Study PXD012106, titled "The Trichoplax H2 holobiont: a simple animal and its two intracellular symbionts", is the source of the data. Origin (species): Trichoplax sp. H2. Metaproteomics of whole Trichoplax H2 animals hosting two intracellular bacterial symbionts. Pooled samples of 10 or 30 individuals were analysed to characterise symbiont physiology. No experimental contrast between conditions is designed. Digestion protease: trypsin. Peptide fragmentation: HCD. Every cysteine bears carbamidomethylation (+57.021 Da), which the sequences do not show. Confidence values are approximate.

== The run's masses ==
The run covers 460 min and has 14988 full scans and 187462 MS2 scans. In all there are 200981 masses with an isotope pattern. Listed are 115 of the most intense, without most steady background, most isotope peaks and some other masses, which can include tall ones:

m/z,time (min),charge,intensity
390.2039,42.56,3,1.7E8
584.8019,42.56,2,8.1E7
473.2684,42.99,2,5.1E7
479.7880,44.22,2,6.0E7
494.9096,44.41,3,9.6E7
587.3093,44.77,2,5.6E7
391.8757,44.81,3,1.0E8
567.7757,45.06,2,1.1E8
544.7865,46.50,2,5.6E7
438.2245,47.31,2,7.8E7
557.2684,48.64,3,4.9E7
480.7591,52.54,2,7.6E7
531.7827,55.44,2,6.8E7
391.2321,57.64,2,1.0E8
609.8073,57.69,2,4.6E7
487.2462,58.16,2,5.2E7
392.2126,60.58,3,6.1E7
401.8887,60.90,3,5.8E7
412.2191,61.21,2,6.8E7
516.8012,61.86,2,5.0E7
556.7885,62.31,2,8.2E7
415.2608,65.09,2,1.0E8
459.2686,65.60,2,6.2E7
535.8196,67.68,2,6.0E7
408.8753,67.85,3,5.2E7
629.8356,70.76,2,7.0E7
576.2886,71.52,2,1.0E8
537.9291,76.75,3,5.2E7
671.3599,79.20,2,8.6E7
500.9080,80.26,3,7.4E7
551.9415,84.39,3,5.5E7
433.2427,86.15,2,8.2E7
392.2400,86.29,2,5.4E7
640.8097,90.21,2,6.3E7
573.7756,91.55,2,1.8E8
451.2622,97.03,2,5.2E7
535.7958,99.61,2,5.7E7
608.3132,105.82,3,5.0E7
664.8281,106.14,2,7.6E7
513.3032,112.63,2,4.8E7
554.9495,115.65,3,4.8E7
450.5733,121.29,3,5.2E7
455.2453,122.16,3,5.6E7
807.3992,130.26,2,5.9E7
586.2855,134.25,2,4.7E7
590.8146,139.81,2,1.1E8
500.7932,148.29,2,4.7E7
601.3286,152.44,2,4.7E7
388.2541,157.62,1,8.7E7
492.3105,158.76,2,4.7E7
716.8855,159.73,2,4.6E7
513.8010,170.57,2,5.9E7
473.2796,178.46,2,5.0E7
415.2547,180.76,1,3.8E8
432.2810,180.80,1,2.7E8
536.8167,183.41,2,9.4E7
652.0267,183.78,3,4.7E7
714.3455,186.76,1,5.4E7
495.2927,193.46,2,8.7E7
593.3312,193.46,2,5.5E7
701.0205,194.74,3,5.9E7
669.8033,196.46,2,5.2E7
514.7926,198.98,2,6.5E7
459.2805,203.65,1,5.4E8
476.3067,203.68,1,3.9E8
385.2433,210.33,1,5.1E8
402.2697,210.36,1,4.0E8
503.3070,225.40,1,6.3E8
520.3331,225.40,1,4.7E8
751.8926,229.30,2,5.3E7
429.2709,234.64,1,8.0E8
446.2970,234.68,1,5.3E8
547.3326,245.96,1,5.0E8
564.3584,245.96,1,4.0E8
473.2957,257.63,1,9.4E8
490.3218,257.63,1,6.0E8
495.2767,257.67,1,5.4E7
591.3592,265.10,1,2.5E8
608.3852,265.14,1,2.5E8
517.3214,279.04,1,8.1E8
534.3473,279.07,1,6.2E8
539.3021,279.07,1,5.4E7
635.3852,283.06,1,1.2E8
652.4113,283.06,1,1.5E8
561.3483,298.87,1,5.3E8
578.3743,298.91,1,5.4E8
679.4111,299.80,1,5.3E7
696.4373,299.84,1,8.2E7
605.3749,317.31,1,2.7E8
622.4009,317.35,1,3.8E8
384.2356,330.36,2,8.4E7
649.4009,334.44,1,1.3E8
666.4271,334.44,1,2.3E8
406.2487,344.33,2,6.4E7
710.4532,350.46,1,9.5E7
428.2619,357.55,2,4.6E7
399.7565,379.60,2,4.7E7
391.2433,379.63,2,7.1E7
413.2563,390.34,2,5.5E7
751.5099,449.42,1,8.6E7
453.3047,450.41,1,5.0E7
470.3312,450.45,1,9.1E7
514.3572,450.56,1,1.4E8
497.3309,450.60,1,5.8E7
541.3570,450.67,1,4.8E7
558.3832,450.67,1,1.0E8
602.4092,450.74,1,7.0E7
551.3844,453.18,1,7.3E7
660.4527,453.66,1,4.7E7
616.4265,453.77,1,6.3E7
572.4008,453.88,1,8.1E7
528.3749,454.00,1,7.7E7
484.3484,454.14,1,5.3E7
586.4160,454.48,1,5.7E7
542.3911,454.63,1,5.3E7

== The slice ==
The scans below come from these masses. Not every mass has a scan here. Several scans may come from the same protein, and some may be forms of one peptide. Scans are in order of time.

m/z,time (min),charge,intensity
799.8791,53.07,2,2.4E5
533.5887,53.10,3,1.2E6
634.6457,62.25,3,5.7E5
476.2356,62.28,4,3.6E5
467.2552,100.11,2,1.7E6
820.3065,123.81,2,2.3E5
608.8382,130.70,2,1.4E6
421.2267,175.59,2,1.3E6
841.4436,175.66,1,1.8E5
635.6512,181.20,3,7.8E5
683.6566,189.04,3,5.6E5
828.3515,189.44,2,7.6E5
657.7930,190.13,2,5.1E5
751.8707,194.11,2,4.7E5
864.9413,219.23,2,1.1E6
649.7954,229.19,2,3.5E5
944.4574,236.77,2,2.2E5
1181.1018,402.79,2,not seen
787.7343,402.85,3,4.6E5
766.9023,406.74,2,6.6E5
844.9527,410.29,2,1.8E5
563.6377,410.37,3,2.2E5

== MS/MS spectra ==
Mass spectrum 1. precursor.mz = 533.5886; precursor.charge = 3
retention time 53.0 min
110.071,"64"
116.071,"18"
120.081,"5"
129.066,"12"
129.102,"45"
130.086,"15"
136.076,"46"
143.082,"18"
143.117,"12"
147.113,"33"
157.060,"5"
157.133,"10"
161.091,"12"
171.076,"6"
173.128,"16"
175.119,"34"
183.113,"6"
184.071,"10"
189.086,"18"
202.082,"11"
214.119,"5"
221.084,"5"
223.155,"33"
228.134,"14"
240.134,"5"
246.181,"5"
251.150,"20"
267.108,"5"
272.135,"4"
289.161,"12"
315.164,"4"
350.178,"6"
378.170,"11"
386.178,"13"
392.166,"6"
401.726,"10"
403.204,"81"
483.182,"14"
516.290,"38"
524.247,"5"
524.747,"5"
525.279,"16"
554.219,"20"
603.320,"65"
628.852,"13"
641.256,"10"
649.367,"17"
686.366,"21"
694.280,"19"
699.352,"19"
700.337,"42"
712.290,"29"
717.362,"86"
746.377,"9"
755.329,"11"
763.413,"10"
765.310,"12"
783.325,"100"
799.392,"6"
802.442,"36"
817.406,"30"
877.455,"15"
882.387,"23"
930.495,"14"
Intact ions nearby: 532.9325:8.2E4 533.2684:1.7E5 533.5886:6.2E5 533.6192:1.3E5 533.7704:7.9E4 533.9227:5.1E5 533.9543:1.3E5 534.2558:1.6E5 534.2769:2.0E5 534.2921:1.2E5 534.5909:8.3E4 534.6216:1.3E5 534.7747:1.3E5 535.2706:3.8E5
Rank 1: SEEHASAAVNSLNNR (firm, 99%)
Protein: Uncharacterized protein (TRIADDRAFT_33482, B3SCV1, Trichoplax adhaerens)
Ions assigned: [(110.071, "immonium H"), (143.082, "internal-AA"), (175.119, "y1"), (184.071, "internal-NS-H2O"), (189.086, "a2"), (202.082, "internal-NS"), (214.119, "internal-VN"), (228.134, "internal-LN"), (267.108, "internal-EH"), (272.135, "y2-NH3"), (289.161, "y2"), (315.164, "internal-NSL"), (350.178, "y6-H2O 2+"), (386.178, "y3-NH3"), (392.166, "b8 2+"), (403.204, "y3"), (483.182, "b4"), (516.290, "y4"), (554.219, "b5"), (603.320, "y5"), (641.256, "b6"), (694.280, "b7-H2O"), (699.352, "y6-H2O"), (700.337, "y6-NH3"), (712.290, "b7"), (717.362, "y6"), (755.329, "a8"), (765.310, "b8-H2O"), (783.325, "b8"), (882.387, "b9")]

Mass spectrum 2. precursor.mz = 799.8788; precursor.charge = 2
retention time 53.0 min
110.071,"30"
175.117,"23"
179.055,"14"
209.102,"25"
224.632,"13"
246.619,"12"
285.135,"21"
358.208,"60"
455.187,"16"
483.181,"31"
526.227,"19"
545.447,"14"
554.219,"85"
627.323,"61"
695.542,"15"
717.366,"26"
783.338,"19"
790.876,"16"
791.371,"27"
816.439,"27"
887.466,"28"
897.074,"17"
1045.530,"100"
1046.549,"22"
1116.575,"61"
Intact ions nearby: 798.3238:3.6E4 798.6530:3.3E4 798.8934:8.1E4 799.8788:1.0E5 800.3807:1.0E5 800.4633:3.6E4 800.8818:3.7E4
Same neutral mass as scan 1, in a different charge state and at about the same time. Recurring here: scan 1's b4, b5, b8, y1 and y6.
Rank 1: SEEHASAAVNSLNNR (firm, 99%)
Protein: Uncharacterized protein (TRIADDRAFT_33482, B3SCV1, Trichoplax adhaerens)
Ions assigned: [(110.071, "immonium H"), (175.117, "y1"), (209.102, "internal-HA"), (455.187, "a4"), (483.181, "b4"), (526.227, "a5"), (554.219, "b5"), (627.323, "y12 2+"), (717.366, "y6"), (783.338, "b8"), (790.876, "precursor-H2O 2+"), (791.371, "precursor-NH3 2+"), (816.439, "y7"), (887.466, "y8"), (1045.530, "y10"), (1116.575, "y11")]

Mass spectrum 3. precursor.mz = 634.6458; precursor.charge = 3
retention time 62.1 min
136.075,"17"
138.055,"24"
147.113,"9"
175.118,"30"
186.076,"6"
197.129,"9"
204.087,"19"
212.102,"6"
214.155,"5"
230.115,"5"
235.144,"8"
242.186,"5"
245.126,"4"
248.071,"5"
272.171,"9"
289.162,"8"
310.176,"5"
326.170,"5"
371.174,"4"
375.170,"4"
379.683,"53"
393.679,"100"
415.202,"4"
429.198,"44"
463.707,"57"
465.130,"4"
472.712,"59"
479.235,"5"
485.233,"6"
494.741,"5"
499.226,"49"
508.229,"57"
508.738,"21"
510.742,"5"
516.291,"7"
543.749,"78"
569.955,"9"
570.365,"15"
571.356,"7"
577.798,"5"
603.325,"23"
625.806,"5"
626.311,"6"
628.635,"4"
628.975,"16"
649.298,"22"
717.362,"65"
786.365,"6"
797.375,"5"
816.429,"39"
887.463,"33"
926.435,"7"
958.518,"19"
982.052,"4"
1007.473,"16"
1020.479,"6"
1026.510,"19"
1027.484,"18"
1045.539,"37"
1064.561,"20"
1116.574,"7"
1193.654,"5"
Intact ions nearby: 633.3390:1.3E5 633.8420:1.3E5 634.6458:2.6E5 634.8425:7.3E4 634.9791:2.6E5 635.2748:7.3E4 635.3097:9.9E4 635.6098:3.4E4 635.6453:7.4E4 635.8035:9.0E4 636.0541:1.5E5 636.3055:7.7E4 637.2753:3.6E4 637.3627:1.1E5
Relative to scan 1, this peptide measures about 303.17 Da heavier. Shared peaks include scan 1's y1, y2, y4, y5 and y6. Shifted by that mass, divided by the ion's charge: that scan's b4 to 786.365 (b6 here), b8 2+ to 543.749 (b10 2+ here).
Rank 1: FRSEEHASAAVNSLNNR (firm, 99%)
Protein: Uncharacterized protein (TRIADDRAFT_33482, B3SCV1, Trichoplax adhaerens)
Ions assigned: [(175.118, "y1"), (212.102, "internal-ASA-H2O"), (230.115, "internal-ASA"), (289.162, "y2"), (393.679, "b6 2+"), (429.198, "b7 2+"), (463.707, "b8-H2O 2+"), (472.712, "b8 2+"), (499.226, "b9-H2O 2+"), (508.229, "b9 2+"), (516.291, "y4"), (543.749, "b10 2+"), (603.325, "y5"), (628.635, "precursor-H2O 3+"), (628.975, "precursor-NH3 3+"), (649.298, "b5"), (717.362, "y6"), (786.365, "b6"), (816.429, "y7"), (887.463, "y8"), (958.518, "y9"), (1045.539, "y10"), (1116.574, "y11")]

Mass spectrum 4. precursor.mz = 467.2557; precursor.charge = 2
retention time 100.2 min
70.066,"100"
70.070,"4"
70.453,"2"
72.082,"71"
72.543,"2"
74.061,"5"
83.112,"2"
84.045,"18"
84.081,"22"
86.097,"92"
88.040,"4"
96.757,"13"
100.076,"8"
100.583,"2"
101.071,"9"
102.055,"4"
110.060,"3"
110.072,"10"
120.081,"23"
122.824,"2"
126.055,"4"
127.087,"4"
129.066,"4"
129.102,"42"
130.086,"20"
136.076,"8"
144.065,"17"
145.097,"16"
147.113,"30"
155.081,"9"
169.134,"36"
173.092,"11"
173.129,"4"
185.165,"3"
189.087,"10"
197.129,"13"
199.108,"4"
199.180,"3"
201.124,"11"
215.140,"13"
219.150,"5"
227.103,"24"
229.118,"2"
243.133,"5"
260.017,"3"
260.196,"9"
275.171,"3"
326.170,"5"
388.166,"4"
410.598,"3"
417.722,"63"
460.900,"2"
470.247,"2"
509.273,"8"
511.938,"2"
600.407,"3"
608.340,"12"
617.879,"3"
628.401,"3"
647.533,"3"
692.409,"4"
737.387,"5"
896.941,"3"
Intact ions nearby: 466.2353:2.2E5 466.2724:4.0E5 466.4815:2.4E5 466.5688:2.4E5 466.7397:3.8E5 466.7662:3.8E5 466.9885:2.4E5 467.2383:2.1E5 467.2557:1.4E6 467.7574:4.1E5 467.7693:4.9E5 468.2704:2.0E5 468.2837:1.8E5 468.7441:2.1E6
Rank 1: VPEVSFQK (firm, 99%)
Protein: Methyltransferase domain-containing protein (TRIADDRAFT_56139, B3RXA4, Trichoplax adhaerens)
Ions assigned: [(70.066, "immonium P"), (72.082, "immonium V"), (84.045, "immonium E-H2O"), (84.081, "immonium K-NH3"), (101.071, "immonium Q"), (102.055, "immonium E"), (120.081, "immonium F"), (129.102, "y1-H2O"), (130.086, "y1-NH3"), (147.113, "y1"), (169.134, "a2"), (197.129, "b2"), (199.108, "internal-PE-CO"), (201.124, "internal-EV-CO"), (227.103, "internal-PE"), (229.118, "internal-EV"), (275.171, "y2"), (326.170, "b3"), (417.722, "y7 2+"), (509.273, "y4"), (608.340, "y5"), (737.387, "y6")]

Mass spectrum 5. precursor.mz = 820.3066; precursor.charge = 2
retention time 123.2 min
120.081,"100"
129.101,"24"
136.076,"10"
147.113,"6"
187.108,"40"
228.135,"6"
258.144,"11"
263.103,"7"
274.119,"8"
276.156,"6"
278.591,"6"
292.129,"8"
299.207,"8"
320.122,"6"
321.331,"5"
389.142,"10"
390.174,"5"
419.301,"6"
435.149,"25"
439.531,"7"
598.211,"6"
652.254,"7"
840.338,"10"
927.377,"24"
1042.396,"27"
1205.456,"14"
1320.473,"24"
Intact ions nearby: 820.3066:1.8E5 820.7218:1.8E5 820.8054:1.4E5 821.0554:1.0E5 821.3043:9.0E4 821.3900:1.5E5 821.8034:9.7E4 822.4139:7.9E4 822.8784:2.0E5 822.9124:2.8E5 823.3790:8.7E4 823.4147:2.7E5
Rank 1: N(+0.98)GFDYDSSTCSEEK (firm, 98%)
Protein: Methyltransferase domain-containing protein (TRIADDRAFT_56139, B3RXA4, Trichoplax adhaerens)
Ions assigned: [(120.081, "immonium F"), (129.101, "y1-H2O"), (136.076, "immonium Y"), (147.113, "y1"), (258.144, "y2-H2O"), (263.103, "internal-FD"), (276.156, "y2"), (292.129, "a3"), (320.122, "b3"), (435.149, "b4"), (598.211, "b5"), (652.254, "y5"), (840.338, "y7"), (927.377, "y8"), (1042.396, "y9"), (1205.456, "y10"), (1320.473, "y11")]

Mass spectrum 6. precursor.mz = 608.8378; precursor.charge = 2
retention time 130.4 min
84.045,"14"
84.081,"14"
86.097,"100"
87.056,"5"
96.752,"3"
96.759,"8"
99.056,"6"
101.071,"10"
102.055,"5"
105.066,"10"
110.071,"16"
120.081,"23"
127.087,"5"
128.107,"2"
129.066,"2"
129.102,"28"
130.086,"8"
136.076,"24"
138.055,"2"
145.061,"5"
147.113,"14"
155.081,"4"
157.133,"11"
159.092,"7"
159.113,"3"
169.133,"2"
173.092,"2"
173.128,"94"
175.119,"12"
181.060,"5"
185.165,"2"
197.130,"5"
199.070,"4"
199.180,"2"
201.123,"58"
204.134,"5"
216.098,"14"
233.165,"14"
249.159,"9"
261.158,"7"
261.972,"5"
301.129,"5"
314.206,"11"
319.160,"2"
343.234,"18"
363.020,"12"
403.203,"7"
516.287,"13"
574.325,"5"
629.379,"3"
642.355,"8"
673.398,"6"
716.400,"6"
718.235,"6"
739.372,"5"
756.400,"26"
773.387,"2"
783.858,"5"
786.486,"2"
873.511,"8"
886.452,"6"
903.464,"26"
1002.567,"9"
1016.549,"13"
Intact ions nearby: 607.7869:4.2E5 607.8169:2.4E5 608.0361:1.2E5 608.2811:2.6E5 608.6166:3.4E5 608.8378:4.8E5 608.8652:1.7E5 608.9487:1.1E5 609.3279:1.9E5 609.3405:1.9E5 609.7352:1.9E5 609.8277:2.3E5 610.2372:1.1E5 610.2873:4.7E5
Rank 1: SIIFNGNQPVK (firm, 99%)
Protein: Methyltransferase domain-containing protein (TRIADDRAFT_56139, B3RXA4, Trichoplax adhaerens)
Ions assigned: [(84.045, "immonium Q-NH3"), (84.081, "immonium K-NH3"), (86.097, "immonium L/I"), (87.056, "immonium N"), (101.071, "immonium Q"), (120.081, "immonium F"), (129.102, "y1-H2O"), (130.086, "y1-NH3"), (147.113, "y1"), (169.133, "internal-PV-CO"), (173.128, "a2"), (197.130, "internal-PV"), (201.123, "b2"), (233.165, "internal-IF-CO"), (261.158, "internal-IF"), (314.206, "b3"), (343.234, "y3"), (642.355, "y6"), (739.372, "y7-NH3"), (756.400, "y7"), (903.464, "y8"), (1016.549, "y9")]

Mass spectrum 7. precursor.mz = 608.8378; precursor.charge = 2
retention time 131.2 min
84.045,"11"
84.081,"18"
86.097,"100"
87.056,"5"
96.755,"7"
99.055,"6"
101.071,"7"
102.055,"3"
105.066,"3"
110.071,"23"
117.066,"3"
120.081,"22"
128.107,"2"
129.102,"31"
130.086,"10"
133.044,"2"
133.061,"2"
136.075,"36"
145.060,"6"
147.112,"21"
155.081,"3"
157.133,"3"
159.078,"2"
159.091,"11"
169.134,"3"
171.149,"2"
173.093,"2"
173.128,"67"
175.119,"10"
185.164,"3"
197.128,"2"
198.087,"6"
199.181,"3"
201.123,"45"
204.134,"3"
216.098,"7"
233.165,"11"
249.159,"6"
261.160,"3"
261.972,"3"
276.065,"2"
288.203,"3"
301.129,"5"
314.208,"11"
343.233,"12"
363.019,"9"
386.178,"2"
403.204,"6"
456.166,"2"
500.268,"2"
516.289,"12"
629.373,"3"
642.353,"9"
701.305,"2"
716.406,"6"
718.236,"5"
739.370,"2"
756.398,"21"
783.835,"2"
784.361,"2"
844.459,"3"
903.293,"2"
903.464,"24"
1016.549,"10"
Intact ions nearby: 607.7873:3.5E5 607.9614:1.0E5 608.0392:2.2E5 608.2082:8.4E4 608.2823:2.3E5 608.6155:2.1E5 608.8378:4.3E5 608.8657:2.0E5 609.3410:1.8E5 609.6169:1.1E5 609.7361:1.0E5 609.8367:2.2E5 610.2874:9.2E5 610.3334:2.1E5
Same precursor as scan 6. Shared peaks include that scan's b2, b3, y1, y3, y6, y7, y8 and y9.
Rank 1: SIIFNGNQPVK (firm, 99%)
Protein: Methyltransferase domain-containing protein (TRIADDRAFT_56139, B3RXA4, Trichoplax adhaerens)
Ions assigned: [(84.045, "immonium Q-NH3"), (84.081, "immonium K-NH3"), (86.097, "immonium L/I"), (87.056, "immonium N"), (101.071, "immonium Q"), (120.081, "immonium F"), (129.102, "y1-H2O"), (130.086, "y1-NH3"), (147.112, "y1"), (169.134, "internal-PV-CO"), (173.128, "a2"), (197.128, "internal-PV"), (201.123, "b2"), (233.165, "internal-IF-CO"), (261.160, "internal-IF"), (314.208, "b3"), (343.233, "y3"), (500.268, "y9-NH3 2+"), (642.353, "y6"), (739.370, "y7-NH3"), (756.398, "y7"), (903.464, "y8"), (1016.549, "y9")]

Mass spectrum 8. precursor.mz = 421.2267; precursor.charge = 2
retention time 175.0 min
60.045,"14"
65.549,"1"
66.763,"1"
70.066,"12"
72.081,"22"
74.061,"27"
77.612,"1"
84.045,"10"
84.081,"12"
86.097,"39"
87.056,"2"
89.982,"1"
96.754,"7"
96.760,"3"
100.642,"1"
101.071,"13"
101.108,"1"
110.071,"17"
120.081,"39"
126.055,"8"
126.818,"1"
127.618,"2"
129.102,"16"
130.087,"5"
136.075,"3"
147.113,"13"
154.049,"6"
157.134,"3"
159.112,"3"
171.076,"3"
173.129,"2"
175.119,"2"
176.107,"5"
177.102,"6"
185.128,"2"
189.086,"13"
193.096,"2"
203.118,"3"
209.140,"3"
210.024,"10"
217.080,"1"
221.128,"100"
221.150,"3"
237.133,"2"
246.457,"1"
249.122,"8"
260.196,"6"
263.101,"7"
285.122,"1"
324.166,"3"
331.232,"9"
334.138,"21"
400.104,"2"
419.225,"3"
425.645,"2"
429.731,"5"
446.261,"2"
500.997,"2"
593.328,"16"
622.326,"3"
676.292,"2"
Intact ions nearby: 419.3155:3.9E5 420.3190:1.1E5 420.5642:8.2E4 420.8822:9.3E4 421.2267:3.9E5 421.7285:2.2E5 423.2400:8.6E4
Rank 1: TFFDAIK (fair, 80%) or anything else (speculative, 20%)
Protein: Methyltransferase domain-containing protein (TRIADDRAFT_56139, B3RXA4, Trichoplax adhaerens), if the peptide is right
Ions assigned: [(74.061, "a1"), (84.081, "immonium K-NH3"), (86.097, "immonium L/I"), (101.108, "immonium K"), (120.081, "immonium F"), (129.102, "y1-H2O"), (130.087, "y1-NH3"), (147.113, "y1"), (157.134, "internal-AI-CO"), (185.128, "internal-AI"), (221.128, "a2"), (249.122, "b2"), (260.196, "y2"), (263.101, "internal-FD"), (331.232, "y3"), (334.138, "internal-FDA"), (446.261, "y4"), (593.328, "y5")]

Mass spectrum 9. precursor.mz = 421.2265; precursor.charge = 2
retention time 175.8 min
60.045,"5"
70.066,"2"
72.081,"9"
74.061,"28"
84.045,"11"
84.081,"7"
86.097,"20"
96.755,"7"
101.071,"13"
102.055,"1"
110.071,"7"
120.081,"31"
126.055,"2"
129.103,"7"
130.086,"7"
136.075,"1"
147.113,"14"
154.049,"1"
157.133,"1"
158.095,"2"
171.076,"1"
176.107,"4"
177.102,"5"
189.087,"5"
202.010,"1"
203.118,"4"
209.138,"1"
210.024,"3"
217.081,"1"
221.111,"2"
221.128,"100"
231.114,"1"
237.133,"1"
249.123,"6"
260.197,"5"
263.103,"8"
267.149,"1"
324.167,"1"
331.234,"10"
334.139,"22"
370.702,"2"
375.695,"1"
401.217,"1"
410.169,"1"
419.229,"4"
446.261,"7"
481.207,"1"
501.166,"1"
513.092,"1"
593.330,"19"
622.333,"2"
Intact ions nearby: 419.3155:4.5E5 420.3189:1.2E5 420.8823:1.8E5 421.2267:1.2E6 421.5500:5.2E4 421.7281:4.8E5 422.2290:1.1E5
Rank 1: TFFDAIK (good, 95%)
Protein: Methyltransferase domain-containing protein (TRIADDRAFT_56139, B3RXA4, Trichoplax adhaerens)
Ions assigned: [(74.061, "a1"), (84.081, "immonium K-NH3"), (86.097, "immonium L/I"), (120.081, "immonium F"), (129.103, "y1-H2O"), (130.086, "y1-NH3"), (147.113, "y1"), (221.128, "a2"), (231.114, "b2-H2O"), (249.123, "b2"), (260.197, "y2"), (263.103, "internal-FD"), (331.234, "y3"), (334.139, "internal-FDA"), (370.702, "y6 2+"), (410.169, "internal-FFD"), (446.261, "y4"), (481.207, "internal-FFDA"), (593.330, "y5")]

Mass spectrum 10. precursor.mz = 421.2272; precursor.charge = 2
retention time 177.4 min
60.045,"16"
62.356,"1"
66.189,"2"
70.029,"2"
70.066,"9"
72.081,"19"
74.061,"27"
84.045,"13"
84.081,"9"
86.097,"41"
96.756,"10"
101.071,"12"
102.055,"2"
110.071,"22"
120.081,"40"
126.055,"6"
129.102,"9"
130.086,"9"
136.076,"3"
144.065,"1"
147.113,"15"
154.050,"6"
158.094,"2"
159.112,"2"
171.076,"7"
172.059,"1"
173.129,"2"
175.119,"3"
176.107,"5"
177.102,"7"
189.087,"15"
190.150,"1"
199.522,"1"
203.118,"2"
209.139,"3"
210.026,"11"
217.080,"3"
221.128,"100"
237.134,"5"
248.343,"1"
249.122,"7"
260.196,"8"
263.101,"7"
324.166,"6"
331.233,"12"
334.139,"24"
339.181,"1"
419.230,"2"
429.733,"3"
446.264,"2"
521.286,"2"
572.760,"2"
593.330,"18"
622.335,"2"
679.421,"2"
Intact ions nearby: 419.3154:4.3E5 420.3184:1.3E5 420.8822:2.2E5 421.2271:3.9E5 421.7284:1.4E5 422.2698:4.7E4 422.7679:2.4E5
The same precursor as scan 9, but 2 min later. Shared peaks include that scan's b2, y1, y2, y3, y4 and y5.
Rank 1: TFFDAIK (good, 85%) or anything else (speculative, 15%)
Protein: Methyltransferase domain-containing protein (TRIADDRAFT_56139, B3RXA4, Trichoplax adhaerens)
Ions assigned: [(74.061, "a1"), (84.081, "immonium K-NH3"), (86.097, "immonium L/I"), (120.081, "immonium F"), (129.102, "y1-H2O"), (130.086, "y1-NH3"), (147.113, "y1"), (221.128, "a2"), (249.122, "b2"), (260.196, "y2"), (263.101, "internal-FD"), (331.233, "y3"), (334.139, "internal-FDA"), (446.264, "y4"), (593.330, "y5")]

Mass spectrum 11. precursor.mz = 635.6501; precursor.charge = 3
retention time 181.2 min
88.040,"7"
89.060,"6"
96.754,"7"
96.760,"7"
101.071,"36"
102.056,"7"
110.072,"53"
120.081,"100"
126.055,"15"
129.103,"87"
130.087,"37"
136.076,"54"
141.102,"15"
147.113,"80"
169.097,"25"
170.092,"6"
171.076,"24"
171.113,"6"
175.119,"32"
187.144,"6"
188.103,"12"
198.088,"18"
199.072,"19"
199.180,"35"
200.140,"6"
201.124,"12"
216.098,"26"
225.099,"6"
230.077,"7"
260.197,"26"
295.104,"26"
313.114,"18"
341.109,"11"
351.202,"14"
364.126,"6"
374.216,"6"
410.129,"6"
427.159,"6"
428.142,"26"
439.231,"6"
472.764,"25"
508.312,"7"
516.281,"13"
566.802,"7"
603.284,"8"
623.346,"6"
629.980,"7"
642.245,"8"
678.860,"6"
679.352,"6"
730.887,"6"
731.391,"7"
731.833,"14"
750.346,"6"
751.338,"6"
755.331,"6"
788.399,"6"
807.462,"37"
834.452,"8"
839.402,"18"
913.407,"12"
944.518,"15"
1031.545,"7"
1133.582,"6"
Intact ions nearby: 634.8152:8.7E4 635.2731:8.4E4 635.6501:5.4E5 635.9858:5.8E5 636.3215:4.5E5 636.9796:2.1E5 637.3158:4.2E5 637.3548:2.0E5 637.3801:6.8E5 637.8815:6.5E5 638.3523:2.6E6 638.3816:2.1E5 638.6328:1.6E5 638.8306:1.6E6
Rank 1: QSNDSQLTSHGLETFLK (firm, 99%)
Protein: Methyltransferase domain-containing protein (TRIADDRAFT_56139, B3RXA4, Trichoplax adhaerens)
Ions assigned: [(88.040, "immonium D"), (101.071, "a1"), (102.056, "immonium E"), (110.072, "immonium H"), (120.081, "immonium F"), (129.103, "y1-H2O"), (130.087, "y1-NH3"), (147.113, "y1"), (171.113, "internal-GL"), (188.103, "a2"), (198.088, "b2-H2O"), (199.072, "b2-NH3"), (216.098, "b2"), (225.099, "internal-SH"), (230.077, "internal-ND"), (260.197, "y2"), (313.114, "b3-NH3"), (427.159, "b4-H2O"), (428.142, "b4-NH3"), (439.231, "internal-LTSH"), (472.764, "y8 2+"), (508.312, "y4"), (516.281, "y9 2+"), (566.802, "y10 2+"), (623.346, "y11 2+"), (629.980, "precursor-NH3 3+"), (642.245, "b6-H2O"), (678.860, "y12-NH3 2+"), (730.887, "y13 2+"), (731.391, "y13 2+ isotope"), (755.331, "b7-H2O"), (788.399, "y14 2+"), (807.462, "y7"), (944.518, "y8"), (1031.545, "y9")]

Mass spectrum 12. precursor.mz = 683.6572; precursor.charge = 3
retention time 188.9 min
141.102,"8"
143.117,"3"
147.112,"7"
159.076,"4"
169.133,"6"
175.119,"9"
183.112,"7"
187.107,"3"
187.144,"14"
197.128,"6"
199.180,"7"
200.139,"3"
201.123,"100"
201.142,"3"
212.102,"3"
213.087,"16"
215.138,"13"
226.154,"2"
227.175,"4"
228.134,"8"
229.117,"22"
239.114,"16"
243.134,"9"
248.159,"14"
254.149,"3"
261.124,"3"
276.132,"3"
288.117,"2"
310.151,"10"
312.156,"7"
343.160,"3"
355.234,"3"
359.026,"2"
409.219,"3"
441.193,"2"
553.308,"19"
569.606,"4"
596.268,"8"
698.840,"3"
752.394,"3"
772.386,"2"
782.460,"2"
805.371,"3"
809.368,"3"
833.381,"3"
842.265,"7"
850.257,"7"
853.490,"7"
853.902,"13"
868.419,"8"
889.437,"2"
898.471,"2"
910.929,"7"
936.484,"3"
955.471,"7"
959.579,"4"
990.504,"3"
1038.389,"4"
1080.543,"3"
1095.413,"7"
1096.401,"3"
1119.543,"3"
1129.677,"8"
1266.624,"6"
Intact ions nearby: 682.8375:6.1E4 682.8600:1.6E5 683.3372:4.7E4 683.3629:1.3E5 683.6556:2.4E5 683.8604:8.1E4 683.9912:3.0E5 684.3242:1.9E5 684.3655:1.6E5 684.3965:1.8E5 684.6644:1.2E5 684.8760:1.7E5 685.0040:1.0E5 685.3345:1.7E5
Rank 1: DINPDVEFETHNYNITK (firm, 99%)
Protein: Ubiquitin-like modifier-activating enzyme 5 (TRIADDRAFT_54467, B3RS43, Trichoplax adhaerens)
Ions assigned: [(147.112, "y1"), (201.123, "a2"), (229.117, "b2"), (248.159, "y2"), (312.156, "internal-PDV"), (343.160, "b3"), (441.193, "internal-PDVE"), (569.606, "y14 3+"), (752.394, "y6"), (805.371, "y13 2+"), (853.902, "y14 2+"), (889.437, "y7"), (910.929, "y15 2+"), (990.504, "y8"), (1119.543, "y9"), (1266.624, "y10")]

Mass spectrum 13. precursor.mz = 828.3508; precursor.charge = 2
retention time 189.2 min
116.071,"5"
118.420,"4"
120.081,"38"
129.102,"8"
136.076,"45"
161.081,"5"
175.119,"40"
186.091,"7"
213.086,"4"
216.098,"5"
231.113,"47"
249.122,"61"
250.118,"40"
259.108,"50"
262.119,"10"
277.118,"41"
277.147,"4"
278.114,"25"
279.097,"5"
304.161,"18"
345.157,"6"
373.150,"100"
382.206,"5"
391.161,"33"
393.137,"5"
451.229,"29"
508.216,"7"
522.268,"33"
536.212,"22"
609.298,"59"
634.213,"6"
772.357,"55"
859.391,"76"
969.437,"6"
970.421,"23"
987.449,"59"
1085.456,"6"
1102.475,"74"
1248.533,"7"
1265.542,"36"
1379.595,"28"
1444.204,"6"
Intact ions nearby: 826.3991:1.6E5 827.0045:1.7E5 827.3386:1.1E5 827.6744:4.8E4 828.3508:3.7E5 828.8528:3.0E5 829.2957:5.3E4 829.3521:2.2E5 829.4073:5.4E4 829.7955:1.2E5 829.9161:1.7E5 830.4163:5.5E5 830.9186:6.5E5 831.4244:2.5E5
Rank 1: EFNYDQSYSAFER (firm, 99%)
Protein: Methyltransferase domain-containing protein (TRIADDRAFT_56139, B3RXA4, Trichoplax adhaerens)
Ions assigned: [(120.081, "immonium F"), (136.076, "immonium Y"), (175.119, "y1"), (216.098, "internal-QS"), (249.122, "a2"), (250.118, "internal-NY-CO"), (259.108, "b2-H2O"), (262.119, "internal-FN"), (277.118, "b2"), (278.114, "internal-NY"), (279.097, "internal-YD"), (304.161, "y2"), (373.150, "b3-H2O"), (391.161, "b3"), (393.137, "internal-NYD"), (451.229, "y3"), (522.268, "y4"), (536.212, "b4-H2O"), (609.298, "y5"), (772.357, "y6"), (859.391, "y7"), (969.437, "y8-H2O"), (970.421, "y8-NH3"), (987.449, "y8"), (1085.456, "y9-NH3"), (1102.475, "y9"), (1265.542, "y10"), (1379.595, "y11")]

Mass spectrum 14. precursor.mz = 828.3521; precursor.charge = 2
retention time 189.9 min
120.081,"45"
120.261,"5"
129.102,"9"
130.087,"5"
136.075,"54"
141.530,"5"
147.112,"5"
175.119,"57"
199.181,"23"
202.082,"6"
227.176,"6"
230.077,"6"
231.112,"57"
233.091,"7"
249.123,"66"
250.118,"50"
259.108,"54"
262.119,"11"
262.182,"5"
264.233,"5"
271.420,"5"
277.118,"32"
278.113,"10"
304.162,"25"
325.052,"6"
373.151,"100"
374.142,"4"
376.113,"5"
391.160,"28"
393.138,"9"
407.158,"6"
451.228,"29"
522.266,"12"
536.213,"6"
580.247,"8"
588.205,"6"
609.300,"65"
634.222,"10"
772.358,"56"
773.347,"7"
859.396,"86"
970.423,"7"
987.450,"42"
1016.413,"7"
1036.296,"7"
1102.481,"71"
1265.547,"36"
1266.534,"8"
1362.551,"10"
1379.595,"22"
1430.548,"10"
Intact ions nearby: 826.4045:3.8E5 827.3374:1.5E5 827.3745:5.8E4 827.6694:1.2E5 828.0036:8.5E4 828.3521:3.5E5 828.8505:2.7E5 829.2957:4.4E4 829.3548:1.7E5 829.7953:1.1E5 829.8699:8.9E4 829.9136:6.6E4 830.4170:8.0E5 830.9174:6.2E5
The same precursor as scan 13. Shared peaks include scan 13's y4, y5, y6, y7, y8, y9, y10 and y11.
Rank 1: EFNYDQSYSAFER (firm, 99%)
Protein: Methyltransferase domain-containing protein (TRIADDRAFT_56139, B3RXA4, Trichoplax adhaerens)
Ions assigned: [(120.081, "immonium F"), (136.075, "immonium Y"), (175.119, "y1"), (249.123, "a2"), (250.118, "internal-NY-CO"), (259.108, "b2-H2O"), (262.119, "internal-FN"), (277.118, "b2"), (278.113, "internal-NY"), (304.162, "y2"), (373.151, "b3-H2O"), (391.160, "b3"), (393.138, "internal-NYD"), (407.158, "internal-YDQ"), (451.228, "y3"), (522.266, "y4"), (536.213, "b4-H2O"), (609.300, "y5"), (772.358, "y6"), (859.396, "y7"), (970.423, "y8-NH3"), (987.450, "y8"), (1102.481, "y9"), (1265.547, "y10"), (1362.551, "y11-NH3"), (1379.595, "y11")]

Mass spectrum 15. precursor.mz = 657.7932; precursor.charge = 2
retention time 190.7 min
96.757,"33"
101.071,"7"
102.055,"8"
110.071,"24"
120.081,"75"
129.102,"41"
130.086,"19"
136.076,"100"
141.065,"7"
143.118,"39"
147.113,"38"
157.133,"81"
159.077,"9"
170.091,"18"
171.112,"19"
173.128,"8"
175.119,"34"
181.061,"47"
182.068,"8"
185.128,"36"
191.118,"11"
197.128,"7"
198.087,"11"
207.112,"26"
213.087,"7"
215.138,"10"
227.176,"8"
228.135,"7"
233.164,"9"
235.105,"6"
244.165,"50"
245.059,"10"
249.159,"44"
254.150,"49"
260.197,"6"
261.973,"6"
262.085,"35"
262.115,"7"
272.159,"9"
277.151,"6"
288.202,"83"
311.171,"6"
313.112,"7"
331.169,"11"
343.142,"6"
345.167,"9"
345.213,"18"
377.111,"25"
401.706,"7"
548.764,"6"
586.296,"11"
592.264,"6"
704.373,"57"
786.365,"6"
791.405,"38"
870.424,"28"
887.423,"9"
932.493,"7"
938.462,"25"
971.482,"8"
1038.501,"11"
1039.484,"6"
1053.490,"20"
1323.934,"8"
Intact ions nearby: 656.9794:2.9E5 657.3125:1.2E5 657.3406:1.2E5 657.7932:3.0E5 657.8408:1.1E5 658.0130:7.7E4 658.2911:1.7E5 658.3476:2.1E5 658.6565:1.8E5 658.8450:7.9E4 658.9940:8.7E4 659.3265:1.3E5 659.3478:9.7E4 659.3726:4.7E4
Rank 1: NM(+15.99)DFSPGFDIR (firm, 99%)
Protein: Methyltransferase domain-containing protein (TRIADDRAFT_56139, B3RXA4, Trichoplax adhaerens)
Ions assigned: [(120.081, "immonium F"), (175.119, "y1"), (198.087, "b2-CH4SO"), (245.059, "b2-NH3"), (262.085, "b2"), (288.202, "y2"), (313.112, "b3-CH4SO"), (377.111, "b3"), (592.264, "y10-NH3 2+"), (704.373, "y6"), (791.405, "y7"), (938.462, "y8"), (1053.490, "y9")]

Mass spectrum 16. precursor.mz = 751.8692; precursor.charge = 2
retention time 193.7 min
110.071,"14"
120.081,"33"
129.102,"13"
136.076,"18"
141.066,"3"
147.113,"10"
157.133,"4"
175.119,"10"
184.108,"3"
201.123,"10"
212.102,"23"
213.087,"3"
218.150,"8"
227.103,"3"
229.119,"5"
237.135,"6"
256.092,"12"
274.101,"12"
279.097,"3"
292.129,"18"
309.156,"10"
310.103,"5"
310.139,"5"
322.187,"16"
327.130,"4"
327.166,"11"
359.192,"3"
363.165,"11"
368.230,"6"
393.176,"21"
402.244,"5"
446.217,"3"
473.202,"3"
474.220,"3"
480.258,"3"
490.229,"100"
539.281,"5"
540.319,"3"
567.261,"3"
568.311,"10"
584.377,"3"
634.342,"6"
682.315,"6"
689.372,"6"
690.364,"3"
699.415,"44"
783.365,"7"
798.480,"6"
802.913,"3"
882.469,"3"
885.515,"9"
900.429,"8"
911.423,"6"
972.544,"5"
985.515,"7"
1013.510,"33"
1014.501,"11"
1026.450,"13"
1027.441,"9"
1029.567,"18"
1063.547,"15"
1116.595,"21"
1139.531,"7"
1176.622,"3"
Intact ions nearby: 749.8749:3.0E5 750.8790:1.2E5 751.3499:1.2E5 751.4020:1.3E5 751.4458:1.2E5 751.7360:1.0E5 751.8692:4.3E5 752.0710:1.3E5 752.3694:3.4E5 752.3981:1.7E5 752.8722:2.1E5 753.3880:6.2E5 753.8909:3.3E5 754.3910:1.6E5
Rank 1: KADMPPPYIPPNY (good, 90%)
Protein: Synaptogyrin (TRIADDRAFT_63679, B3RPX1, Trichoplax adhaerens)
Ions assigned: [(136.076, "immonium Y"), (279.097, "y2-NH3"), (309.156, "internal-PPN"), (393.176, "y3"), (473.202, "y4-NH3"), (490.229, "y4"), (568.311, "internal-PPPYI"), (900.429, "b8"), (985.515, "a9"), (1013.510, "b9")]

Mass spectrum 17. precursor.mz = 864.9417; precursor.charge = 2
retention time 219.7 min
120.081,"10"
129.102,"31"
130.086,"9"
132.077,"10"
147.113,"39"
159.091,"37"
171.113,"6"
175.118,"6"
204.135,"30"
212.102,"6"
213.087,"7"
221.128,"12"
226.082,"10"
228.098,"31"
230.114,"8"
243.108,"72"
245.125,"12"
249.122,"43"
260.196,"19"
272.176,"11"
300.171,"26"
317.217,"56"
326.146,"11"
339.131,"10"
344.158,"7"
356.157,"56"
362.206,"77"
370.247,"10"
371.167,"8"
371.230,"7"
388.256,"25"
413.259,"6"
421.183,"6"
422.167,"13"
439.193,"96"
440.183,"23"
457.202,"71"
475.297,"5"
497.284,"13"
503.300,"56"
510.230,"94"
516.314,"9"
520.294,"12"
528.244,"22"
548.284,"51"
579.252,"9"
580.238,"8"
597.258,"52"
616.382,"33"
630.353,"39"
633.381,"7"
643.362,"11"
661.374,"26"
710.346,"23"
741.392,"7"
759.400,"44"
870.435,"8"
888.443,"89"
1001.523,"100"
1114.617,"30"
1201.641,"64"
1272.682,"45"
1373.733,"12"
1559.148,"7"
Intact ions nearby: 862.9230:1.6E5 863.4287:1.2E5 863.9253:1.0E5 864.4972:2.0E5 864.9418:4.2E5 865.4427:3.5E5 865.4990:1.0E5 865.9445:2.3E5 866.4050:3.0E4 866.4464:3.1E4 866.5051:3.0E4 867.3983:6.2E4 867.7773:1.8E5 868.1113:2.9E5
Rank 1: (+42.01)-ANQTASLIEENQQLK (firm, 99%)
Protein: Ubiquitin-like modifier-activating enzyme 5 (TRIADDRAFT_54467, B3RS43, Trichoplax adhaerens)
Ions assigned: [(129.102, "y1-H2O"), (130.086, "y1-NH3"), (147.113, "y1"), (212.102, "internal-QT-H2O"), (228.098, "b2"), (230.114, "internal-QT"), (243.108, "internal-NQ"), (260.196, "y2"), (326.146, "internal-NQT-H2O"), (339.131, "b3-NH3"), (344.158, "internal-NQT"), (356.157, "b3"), (370.247, "y3-H2O"), (371.167, "internal-NQQ"), (371.230, "y3-NH3"), (388.256, "y3"), (439.193, "b4-H2O"), (440.183, "b4-NH3"), (457.202, "b4"), (510.230, "b5-H2O"), (516.314, "y4"), (528.244, "b5"), (597.258, "b6-H2O"), (630.353, "y5"), (710.346, "b7-H2O"), (741.392, "y6-H2O"), (759.400, "y6"), (870.435, "y7-H2O"), (888.443, "y7"), (1001.523, "y8"), (1114.617, "y9"), (1201.641, "y10"), (1272.682, "y11"), (1373.733, "y12")]

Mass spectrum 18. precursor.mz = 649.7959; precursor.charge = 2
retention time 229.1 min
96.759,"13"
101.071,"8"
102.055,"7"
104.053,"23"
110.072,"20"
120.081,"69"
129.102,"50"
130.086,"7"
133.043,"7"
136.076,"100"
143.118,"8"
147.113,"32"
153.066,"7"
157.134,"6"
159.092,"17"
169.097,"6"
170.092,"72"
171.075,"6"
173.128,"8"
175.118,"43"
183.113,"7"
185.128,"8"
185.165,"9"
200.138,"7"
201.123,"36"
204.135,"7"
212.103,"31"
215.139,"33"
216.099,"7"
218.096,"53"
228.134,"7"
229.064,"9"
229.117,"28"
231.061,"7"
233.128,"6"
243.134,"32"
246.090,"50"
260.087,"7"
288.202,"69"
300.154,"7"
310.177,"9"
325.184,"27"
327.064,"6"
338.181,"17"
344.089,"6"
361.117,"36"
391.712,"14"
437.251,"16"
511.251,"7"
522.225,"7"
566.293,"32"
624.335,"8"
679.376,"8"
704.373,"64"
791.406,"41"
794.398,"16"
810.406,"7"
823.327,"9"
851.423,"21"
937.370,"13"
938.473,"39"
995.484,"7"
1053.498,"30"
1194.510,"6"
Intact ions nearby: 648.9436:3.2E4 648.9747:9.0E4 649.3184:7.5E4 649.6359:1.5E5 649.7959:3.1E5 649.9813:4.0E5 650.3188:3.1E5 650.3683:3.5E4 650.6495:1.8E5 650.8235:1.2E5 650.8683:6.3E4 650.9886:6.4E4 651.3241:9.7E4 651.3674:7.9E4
Relative to scan 15, this peptide measures about 15.99 Da lighter. Shared peaks include that scan's y1, y2, y6, y7, y8 and y9. Moved by the same mass: that scan's b2 to 246.090, b3 to 361.117.
Rank 1: NMDFSPGFDIR (firm, 99%)
Protein: Methyltransferase domain-containing protein (TRIADDRAFT_56139, B3RXA4, Trichoplax adhaerens)
Ions assigned: [(104.053, "immonium M"), (120.081, "immonium F"), (175.118, "y1"), (218.096, "a2"), (229.064, "b2-NH3"), (246.090, "b2"), (288.202, "y2"), (344.089, "b3-NH3"), (361.117, "b3"), (704.373, "y6"), (791.406, "y7"), (938.473, "y8"), (1053.498, "y9")]
Further peaks fit a co-eluting peptide: VEAPNLVDDGSGDIEVYR, charge 3, m/z 649.98; its peaks: b2 229.117, b3 300.154, y2 338.181, y3 437.251, b5 511.251, y4 566.293, b6 624.335, y5 679.376, y6 794.398, y7 851.423, y9 995.484

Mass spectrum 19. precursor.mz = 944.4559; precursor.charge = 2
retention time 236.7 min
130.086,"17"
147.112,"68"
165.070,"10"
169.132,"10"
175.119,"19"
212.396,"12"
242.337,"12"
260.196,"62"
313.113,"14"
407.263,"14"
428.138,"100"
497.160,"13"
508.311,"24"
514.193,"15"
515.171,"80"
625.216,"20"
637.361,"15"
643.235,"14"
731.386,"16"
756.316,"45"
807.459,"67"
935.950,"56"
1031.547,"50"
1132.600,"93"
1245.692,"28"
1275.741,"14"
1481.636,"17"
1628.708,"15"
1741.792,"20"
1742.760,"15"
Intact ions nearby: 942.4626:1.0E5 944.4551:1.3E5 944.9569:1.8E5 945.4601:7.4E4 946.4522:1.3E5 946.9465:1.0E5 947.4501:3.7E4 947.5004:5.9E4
Relative to scan 11, the neutral mass is about 17.03 Da lighter. Recurring here: that scan's y1, y2, y4, y7 and y9.
Rank 1: (-17.03)-QSNDSQLTSHGLETFLK (firm, 99%)
Protein: Methyltransferase domain-containing protein (TRIADDRAFT_56139, B3RXA4, Trichoplax adhaerens)
Ions assigned: [(130.086, "y1-NH3"), (147.112, "y1"), (260.196, "y2"), (313.113, "b3"), (407.263, "y3"), (428.138, "b4"), (497.160, "b5-H2O"), (508.311, "y4"), (515.171, "b5"), (625.216, "b6-H2O"), (637.361, "y5"), (643.235, "b6"), (756.316, "b7"), (807.459, "y7"), (935.950, "precursor-NH3 2+"), (1031.547, "y9"), (1132.600, "y10"), (1245.692, "y11"), (1481.636, "b14"), (1628.708, "b15"), (1741.792, "b16")]

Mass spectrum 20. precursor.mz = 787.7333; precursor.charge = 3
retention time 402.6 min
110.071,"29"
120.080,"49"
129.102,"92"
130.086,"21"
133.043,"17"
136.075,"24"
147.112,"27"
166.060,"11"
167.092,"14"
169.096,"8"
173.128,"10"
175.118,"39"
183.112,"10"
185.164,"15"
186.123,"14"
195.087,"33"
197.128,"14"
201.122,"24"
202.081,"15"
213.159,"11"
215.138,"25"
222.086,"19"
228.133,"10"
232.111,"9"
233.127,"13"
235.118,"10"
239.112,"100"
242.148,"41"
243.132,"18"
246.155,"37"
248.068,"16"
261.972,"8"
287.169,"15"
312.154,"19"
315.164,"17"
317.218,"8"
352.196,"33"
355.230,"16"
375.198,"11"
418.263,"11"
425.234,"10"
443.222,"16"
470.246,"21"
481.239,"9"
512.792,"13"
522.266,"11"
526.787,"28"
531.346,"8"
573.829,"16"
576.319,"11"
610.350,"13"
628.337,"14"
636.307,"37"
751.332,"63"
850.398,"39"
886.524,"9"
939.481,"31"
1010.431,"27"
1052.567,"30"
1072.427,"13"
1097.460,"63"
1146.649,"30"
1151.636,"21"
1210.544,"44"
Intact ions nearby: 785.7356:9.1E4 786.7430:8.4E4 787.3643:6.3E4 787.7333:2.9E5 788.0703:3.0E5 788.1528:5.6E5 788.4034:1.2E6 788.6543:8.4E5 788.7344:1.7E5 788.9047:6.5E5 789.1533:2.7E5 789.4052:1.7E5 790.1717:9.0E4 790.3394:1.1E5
Rank 1: SGGLQGKPVDLVLSCVDNFEAR (firm, 99%)
Protein: Ubiquitin-like modifier-activating enzyme 5 (TRIADDRAFT_54467, B3RS43, Trichoplax adhaerens)
Ions assigned: [(120.080, "immonium F"), (133.043, "immonium C(cam)"), (173.128, "internal-LS-CO"), (175.118, "y1"), (183.112, "internal-LS-H2O"), (185.164, "internal-LV-CO"), (186.123, "internal-GK"), (197.128, "internal-PV"), (201.122, "internal-LS"), (202.081, "b3"), (213.159, "internal-LV"), (228.133, "internal-GGL"), (242.148, "internal-LQ"), (246.155, "y2"), (248.068, "internal-SC"), (287.169, "a4"), (312.154, "internal-PVD"), (315.164, "b4"), (375.198, "y3"), (425.234, "internal-PVDL"), (443.222, "b5"), (470.246, "b10 2+"), (522.266, "y4"), (526.787, "b11 2+"), (576.319, "b12 2+"), (628.337, "b7"), (636.307, "y5"), (751.332, "y6"), (850.398, "y7"), (939.481, "b10"), (1010.431, "y8"), (1052.567, "b11"), (1097.460, "y9"), (1151.636, "b12"), (1210.544, "y10")]

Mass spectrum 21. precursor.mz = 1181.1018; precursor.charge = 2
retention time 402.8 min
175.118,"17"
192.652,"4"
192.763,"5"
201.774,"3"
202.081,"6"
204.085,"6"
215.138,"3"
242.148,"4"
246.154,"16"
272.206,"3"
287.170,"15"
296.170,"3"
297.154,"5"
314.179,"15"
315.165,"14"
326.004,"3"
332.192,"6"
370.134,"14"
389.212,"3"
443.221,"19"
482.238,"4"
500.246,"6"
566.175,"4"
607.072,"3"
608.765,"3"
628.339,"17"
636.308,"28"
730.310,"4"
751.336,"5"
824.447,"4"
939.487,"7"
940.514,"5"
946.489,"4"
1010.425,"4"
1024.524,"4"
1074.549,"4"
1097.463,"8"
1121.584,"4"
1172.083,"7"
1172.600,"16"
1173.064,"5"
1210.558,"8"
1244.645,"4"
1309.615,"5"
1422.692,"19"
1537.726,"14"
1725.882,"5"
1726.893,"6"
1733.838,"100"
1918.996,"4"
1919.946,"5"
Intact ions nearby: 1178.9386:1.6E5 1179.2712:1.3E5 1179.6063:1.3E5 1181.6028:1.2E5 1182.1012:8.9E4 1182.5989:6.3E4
The same neutral mass as scan 20, at another charge and at about the same time. The peaks in common include scan 20's b10, y1, y2, y5, y6, y8, y9 and y10.
Rank 1: SGGLQGKPVDLVLSCVDNFEAR (firm, 99%)
Protein: Ubiquitin-like modifier-activating enzyme 5 (TRIADDRAFT_54467, B3RS43, Trichoplax adhaerens)
Ions assigned: [(175.118, "y1"), (202.081, "b3"), (242.148, "internal-LQ"), (246.154, "y2"), (287.170, "a4"), (297.154, "b4-H2O"), (314.179, "internal-QGK"), (315.165, "b4"), (443.221, "b5"), (482.238, "b6-H2O"), (500.246, "b6"), (628.339, "b7"), (636.308, "y5"), (751.336, "y6"), (824.447, "b9"), (939.487, "b10"), (1010.425, "y8"), (1097.463, "y9"), (1172.083, "precursor-H2O 2+"), (1210.558, "y10"), (1309.615, "y11"), (1422.692, "y12"), (1537.726, "y13"), (1725.882, "b17"), (1726.893, "b17 isotope"), (1733.838, "y15")]

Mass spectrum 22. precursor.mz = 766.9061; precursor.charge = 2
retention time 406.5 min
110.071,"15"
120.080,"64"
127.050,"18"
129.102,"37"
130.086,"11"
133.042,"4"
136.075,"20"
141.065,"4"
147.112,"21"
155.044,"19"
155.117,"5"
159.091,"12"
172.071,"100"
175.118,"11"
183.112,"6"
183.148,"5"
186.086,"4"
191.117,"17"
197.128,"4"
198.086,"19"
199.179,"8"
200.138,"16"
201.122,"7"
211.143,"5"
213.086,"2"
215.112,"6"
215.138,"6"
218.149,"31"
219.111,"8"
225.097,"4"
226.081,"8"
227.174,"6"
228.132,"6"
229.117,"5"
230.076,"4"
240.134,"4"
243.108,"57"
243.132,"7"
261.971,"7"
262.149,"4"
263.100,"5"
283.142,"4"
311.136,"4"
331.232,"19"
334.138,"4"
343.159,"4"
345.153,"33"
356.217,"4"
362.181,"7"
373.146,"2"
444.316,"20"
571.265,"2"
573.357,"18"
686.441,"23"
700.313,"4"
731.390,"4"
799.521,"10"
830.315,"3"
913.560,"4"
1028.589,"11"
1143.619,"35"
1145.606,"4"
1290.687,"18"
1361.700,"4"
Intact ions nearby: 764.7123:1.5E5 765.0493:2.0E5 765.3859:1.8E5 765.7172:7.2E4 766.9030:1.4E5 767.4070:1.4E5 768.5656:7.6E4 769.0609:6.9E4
Rank 1: GNAFDDNLLELLAK (good, 90%)
Protein: Methyltransferase domain-containing protein (TRIADDRAFT_56139, B3RXA4, Trichoplax adhaerens)
Ions assigned: [(120.080, "immonium F"), (129.102, "y1-H2O"), (130.086, "y1-NH3"), (147.112, "y1"), (155.044, "b2-NH3"), (172.071, "b2"), (186.086, "internal-NA"), (191.117, "internal-AF-CO"), (199.179, "internal-LL-CO"), (200.138, "y2-H2O"), (201.122, "y2-NH3"), (215.112, "a3"), (215.138, "internal-LE-CO"), (218.149, "y2"), (219.111, "internal-AF"), (225.097, "b3-H2O"), (226.081, "b3-NH3"), (227.174, "internal-LL"), (228.132, "internal-NL"), (230.076, "internal-DN"), (243.108, "b3"), (243.132, "internal-LE"), (263.100, "internal-FD"), (331.232, "y3"), (334.138, "internal-AFD"), (343.159, "internal-DNL"), (356.217, "internal-LLE"), (373.146, "b4-NH3"), (444.316, "y4"), (573.357, "y5"), (686.441, "y6"), (799.521, "y7"), (913.560, "y8"), (1028.589, "y9"), (1143.619, "y10"), (1290.687, "y11")]

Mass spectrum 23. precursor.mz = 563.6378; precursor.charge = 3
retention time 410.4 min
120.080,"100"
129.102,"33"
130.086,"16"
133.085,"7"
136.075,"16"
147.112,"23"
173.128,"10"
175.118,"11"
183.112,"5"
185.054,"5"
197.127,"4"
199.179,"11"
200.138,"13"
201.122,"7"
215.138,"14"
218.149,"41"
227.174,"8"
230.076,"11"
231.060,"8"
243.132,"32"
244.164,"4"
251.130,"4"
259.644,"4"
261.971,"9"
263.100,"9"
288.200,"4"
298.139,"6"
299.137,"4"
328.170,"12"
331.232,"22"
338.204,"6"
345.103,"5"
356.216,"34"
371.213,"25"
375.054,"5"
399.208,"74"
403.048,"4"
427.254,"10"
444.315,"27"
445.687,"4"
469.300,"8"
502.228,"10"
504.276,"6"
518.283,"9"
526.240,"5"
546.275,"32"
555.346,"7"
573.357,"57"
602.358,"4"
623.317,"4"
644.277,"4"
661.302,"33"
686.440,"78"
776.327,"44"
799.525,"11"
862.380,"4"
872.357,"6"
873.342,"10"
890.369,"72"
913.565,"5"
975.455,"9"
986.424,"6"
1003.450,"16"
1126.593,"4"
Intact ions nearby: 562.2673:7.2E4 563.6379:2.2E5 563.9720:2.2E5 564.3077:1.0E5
Compared with scan 22, the neutral mass is about 156.09 Da heavier. The peaks in common include that scan's y1, y2, y3, y4, y5, y6, y7 and y8. Shifted by that mass: scan 22's b2 to 328.170 (b3 here), b3 to 399.208 (b4 here).
Rank 1: RGNAFDDNLLELLAK (firm, 99%)
Protein: Methyltransferase domain-containing protein (TRIADDRAFT_56139, B3RXA4, Trichoplax adhaerens)
Ions assigned: [(120.080, "immonium F"), (129.102, "y1-H2O"), (130.086, "y1-NH3"), (147.112, "y1"), (199.179, "internal-LL-CO"), (200.138, "y2-H2O"), (201.122, "y2-NH3"), (215.138, "internal-LE-CO"), (218.149, "y2"), (227.174, "internal-LL"), (230.076, "internal-DN"), (231.060, "internal-DD"), (243.132, "internal-LE"), (263.100, "internal-FD"), (328.170, "b3"), (331.232, "y3"), (338.204, "internal-LLE-H2O"), (345.103, "internal-DDN"), (356.216, "internal-LLE"), (371.213, "a4"), (399.208, "b4"), (427.254, "internal-ELLA"), (444.315, "y4"), (445.687, "b8 2+"), (469.300, "internal-LLEL"), (502.228, "b9 2+"), (518.283, "a5"), (546.275, "b5"), (555.346, "y5-H2O"), (573.357, "y5"), (644.277, "b6-NH3"), (661.302, "b6"), (686.440, "y6"), (776.327, "b7"), (799.525, "y7"), (862.380, "a8"), (872.357, "b8-H2O"), (873.342, "b8-NH3"), (890.369, "b8"), (913.565, "y8"), (975.455, "a9"), (986.424, "b9-NH3"), (1003.450, "b9"), (1126.593, "y10-NH3")]

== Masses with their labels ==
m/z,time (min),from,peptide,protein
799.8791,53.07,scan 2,SEEHASAAVNSLNNR,Uncharacterized protein (B3SCV1)
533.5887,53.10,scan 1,SEEHASAAVNSLNNR,Uncharacterized protein (B3SCV1)
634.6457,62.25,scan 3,FRSEEHASAAVNSLNNR,Uncharacterized protein (B3SCV1)
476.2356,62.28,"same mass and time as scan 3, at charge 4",FRSEEHASAAVNSLNNR,Uncharacterized protein (B3SCV1)
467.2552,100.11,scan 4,VPEVSFQK,Methyltransferase domain-containing protein (B3RXA4)
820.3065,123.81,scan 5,N(+0.98)GFDYDSSTCSEEK,Methyltransferase domain-containing protein (B3RXA4)
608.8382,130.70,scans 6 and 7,SIIFNGNQPVK,Methyltransferase domain-containing protein (B3RXA4)
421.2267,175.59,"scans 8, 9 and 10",TFFDAIK,Methyltransferase domain-containing protein (B3RXA4)
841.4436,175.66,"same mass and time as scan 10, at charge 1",TFFDAIK,Methyltransferase domain-containing protein (B3RXA4)
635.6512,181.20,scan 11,QSNDSQLTSHGLETFLK,Methyltransferase domain-containing protein (B3RXA4)
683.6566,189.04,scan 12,DINPDVEFETHNYNITK,Ubiquitin-like modifier-activating enzyme 5 (B3RS43)
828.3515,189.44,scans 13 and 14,EFNYDQSYSAFER,Methyltransferase domain-containing protein (B3RXA4)
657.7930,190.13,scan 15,NM(+15.99)DFSPGFDIR,Methyltransferase domain-containing protein (B3RXA4)
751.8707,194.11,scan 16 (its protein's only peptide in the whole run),KADMPPPYIPPNY,Synaptogyrin (B3RPX1) (rests on one peptide)
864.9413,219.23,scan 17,(+42.01)-ANQTASLIEENQQLK,Ubiquitin-like modifier-activating enzyme 5 (B3RS43)
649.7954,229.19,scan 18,NMDFSPGFDIR,Methyltransferase domain-containing protein (B3RXA4)
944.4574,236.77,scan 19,(-17.03)-QSNDSQLTSHGLETFLK,Methyltransferase domain-containing protein (B3RXA4)
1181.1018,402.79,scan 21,SGGLQGKPVDLVLSCVDNFEAR,Ubiquitin-like modifier-activating enzyme 5 (B3RS43)
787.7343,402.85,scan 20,SGGLQGKPVDLVLSCVDNFEAR,Ubiquitin-like modifier-activating enzyme 5 (B3RS43)
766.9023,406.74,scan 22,GNAFDDNLLELLAK,Methyltransferase domain-containing protein (B3RXA4)
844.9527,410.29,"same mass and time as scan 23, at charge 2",RGNAFDDNLLELLAK,Methyltransferase domain-containing protein (B3RXA4)
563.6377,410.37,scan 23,RGNAFDDNLLELLAK,Methyltransferase domain-containing protein (B3RXA4)

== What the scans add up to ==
- Scans 1, 2 and 3: 2 peptides of Uncharacterized protein (TRIADDRAFT_33482, B3SCV1, Trichoplax adhaerens). These scans cover residues 118-134 of its 183 residues.
- Scans 4, 5, 6, 7, 9, 10, 11, 13, 14, 15, 18, 19, 22 and 23: 9 peptides of Methyltransferase domain-containing protein (TRIADDRAFT_56139, B3RXA4, Trichoplax adhaerens). These scans cover residues 9-38, 44-54, 72-82, 94-107, 126-132, 145-159 and 188-195 of its 378 residues. Scan 8 may belong here too.
- Scans 12, 17, 20 and 21: 3 peptides of Ubiquitin-like modifier-activating enzyme 5 (TRIADDRAFT_54467, B3RS43, Trichoplax adhaerens). These scans cover residues 2-16, 134-150 and 163-184 of its 405 residues.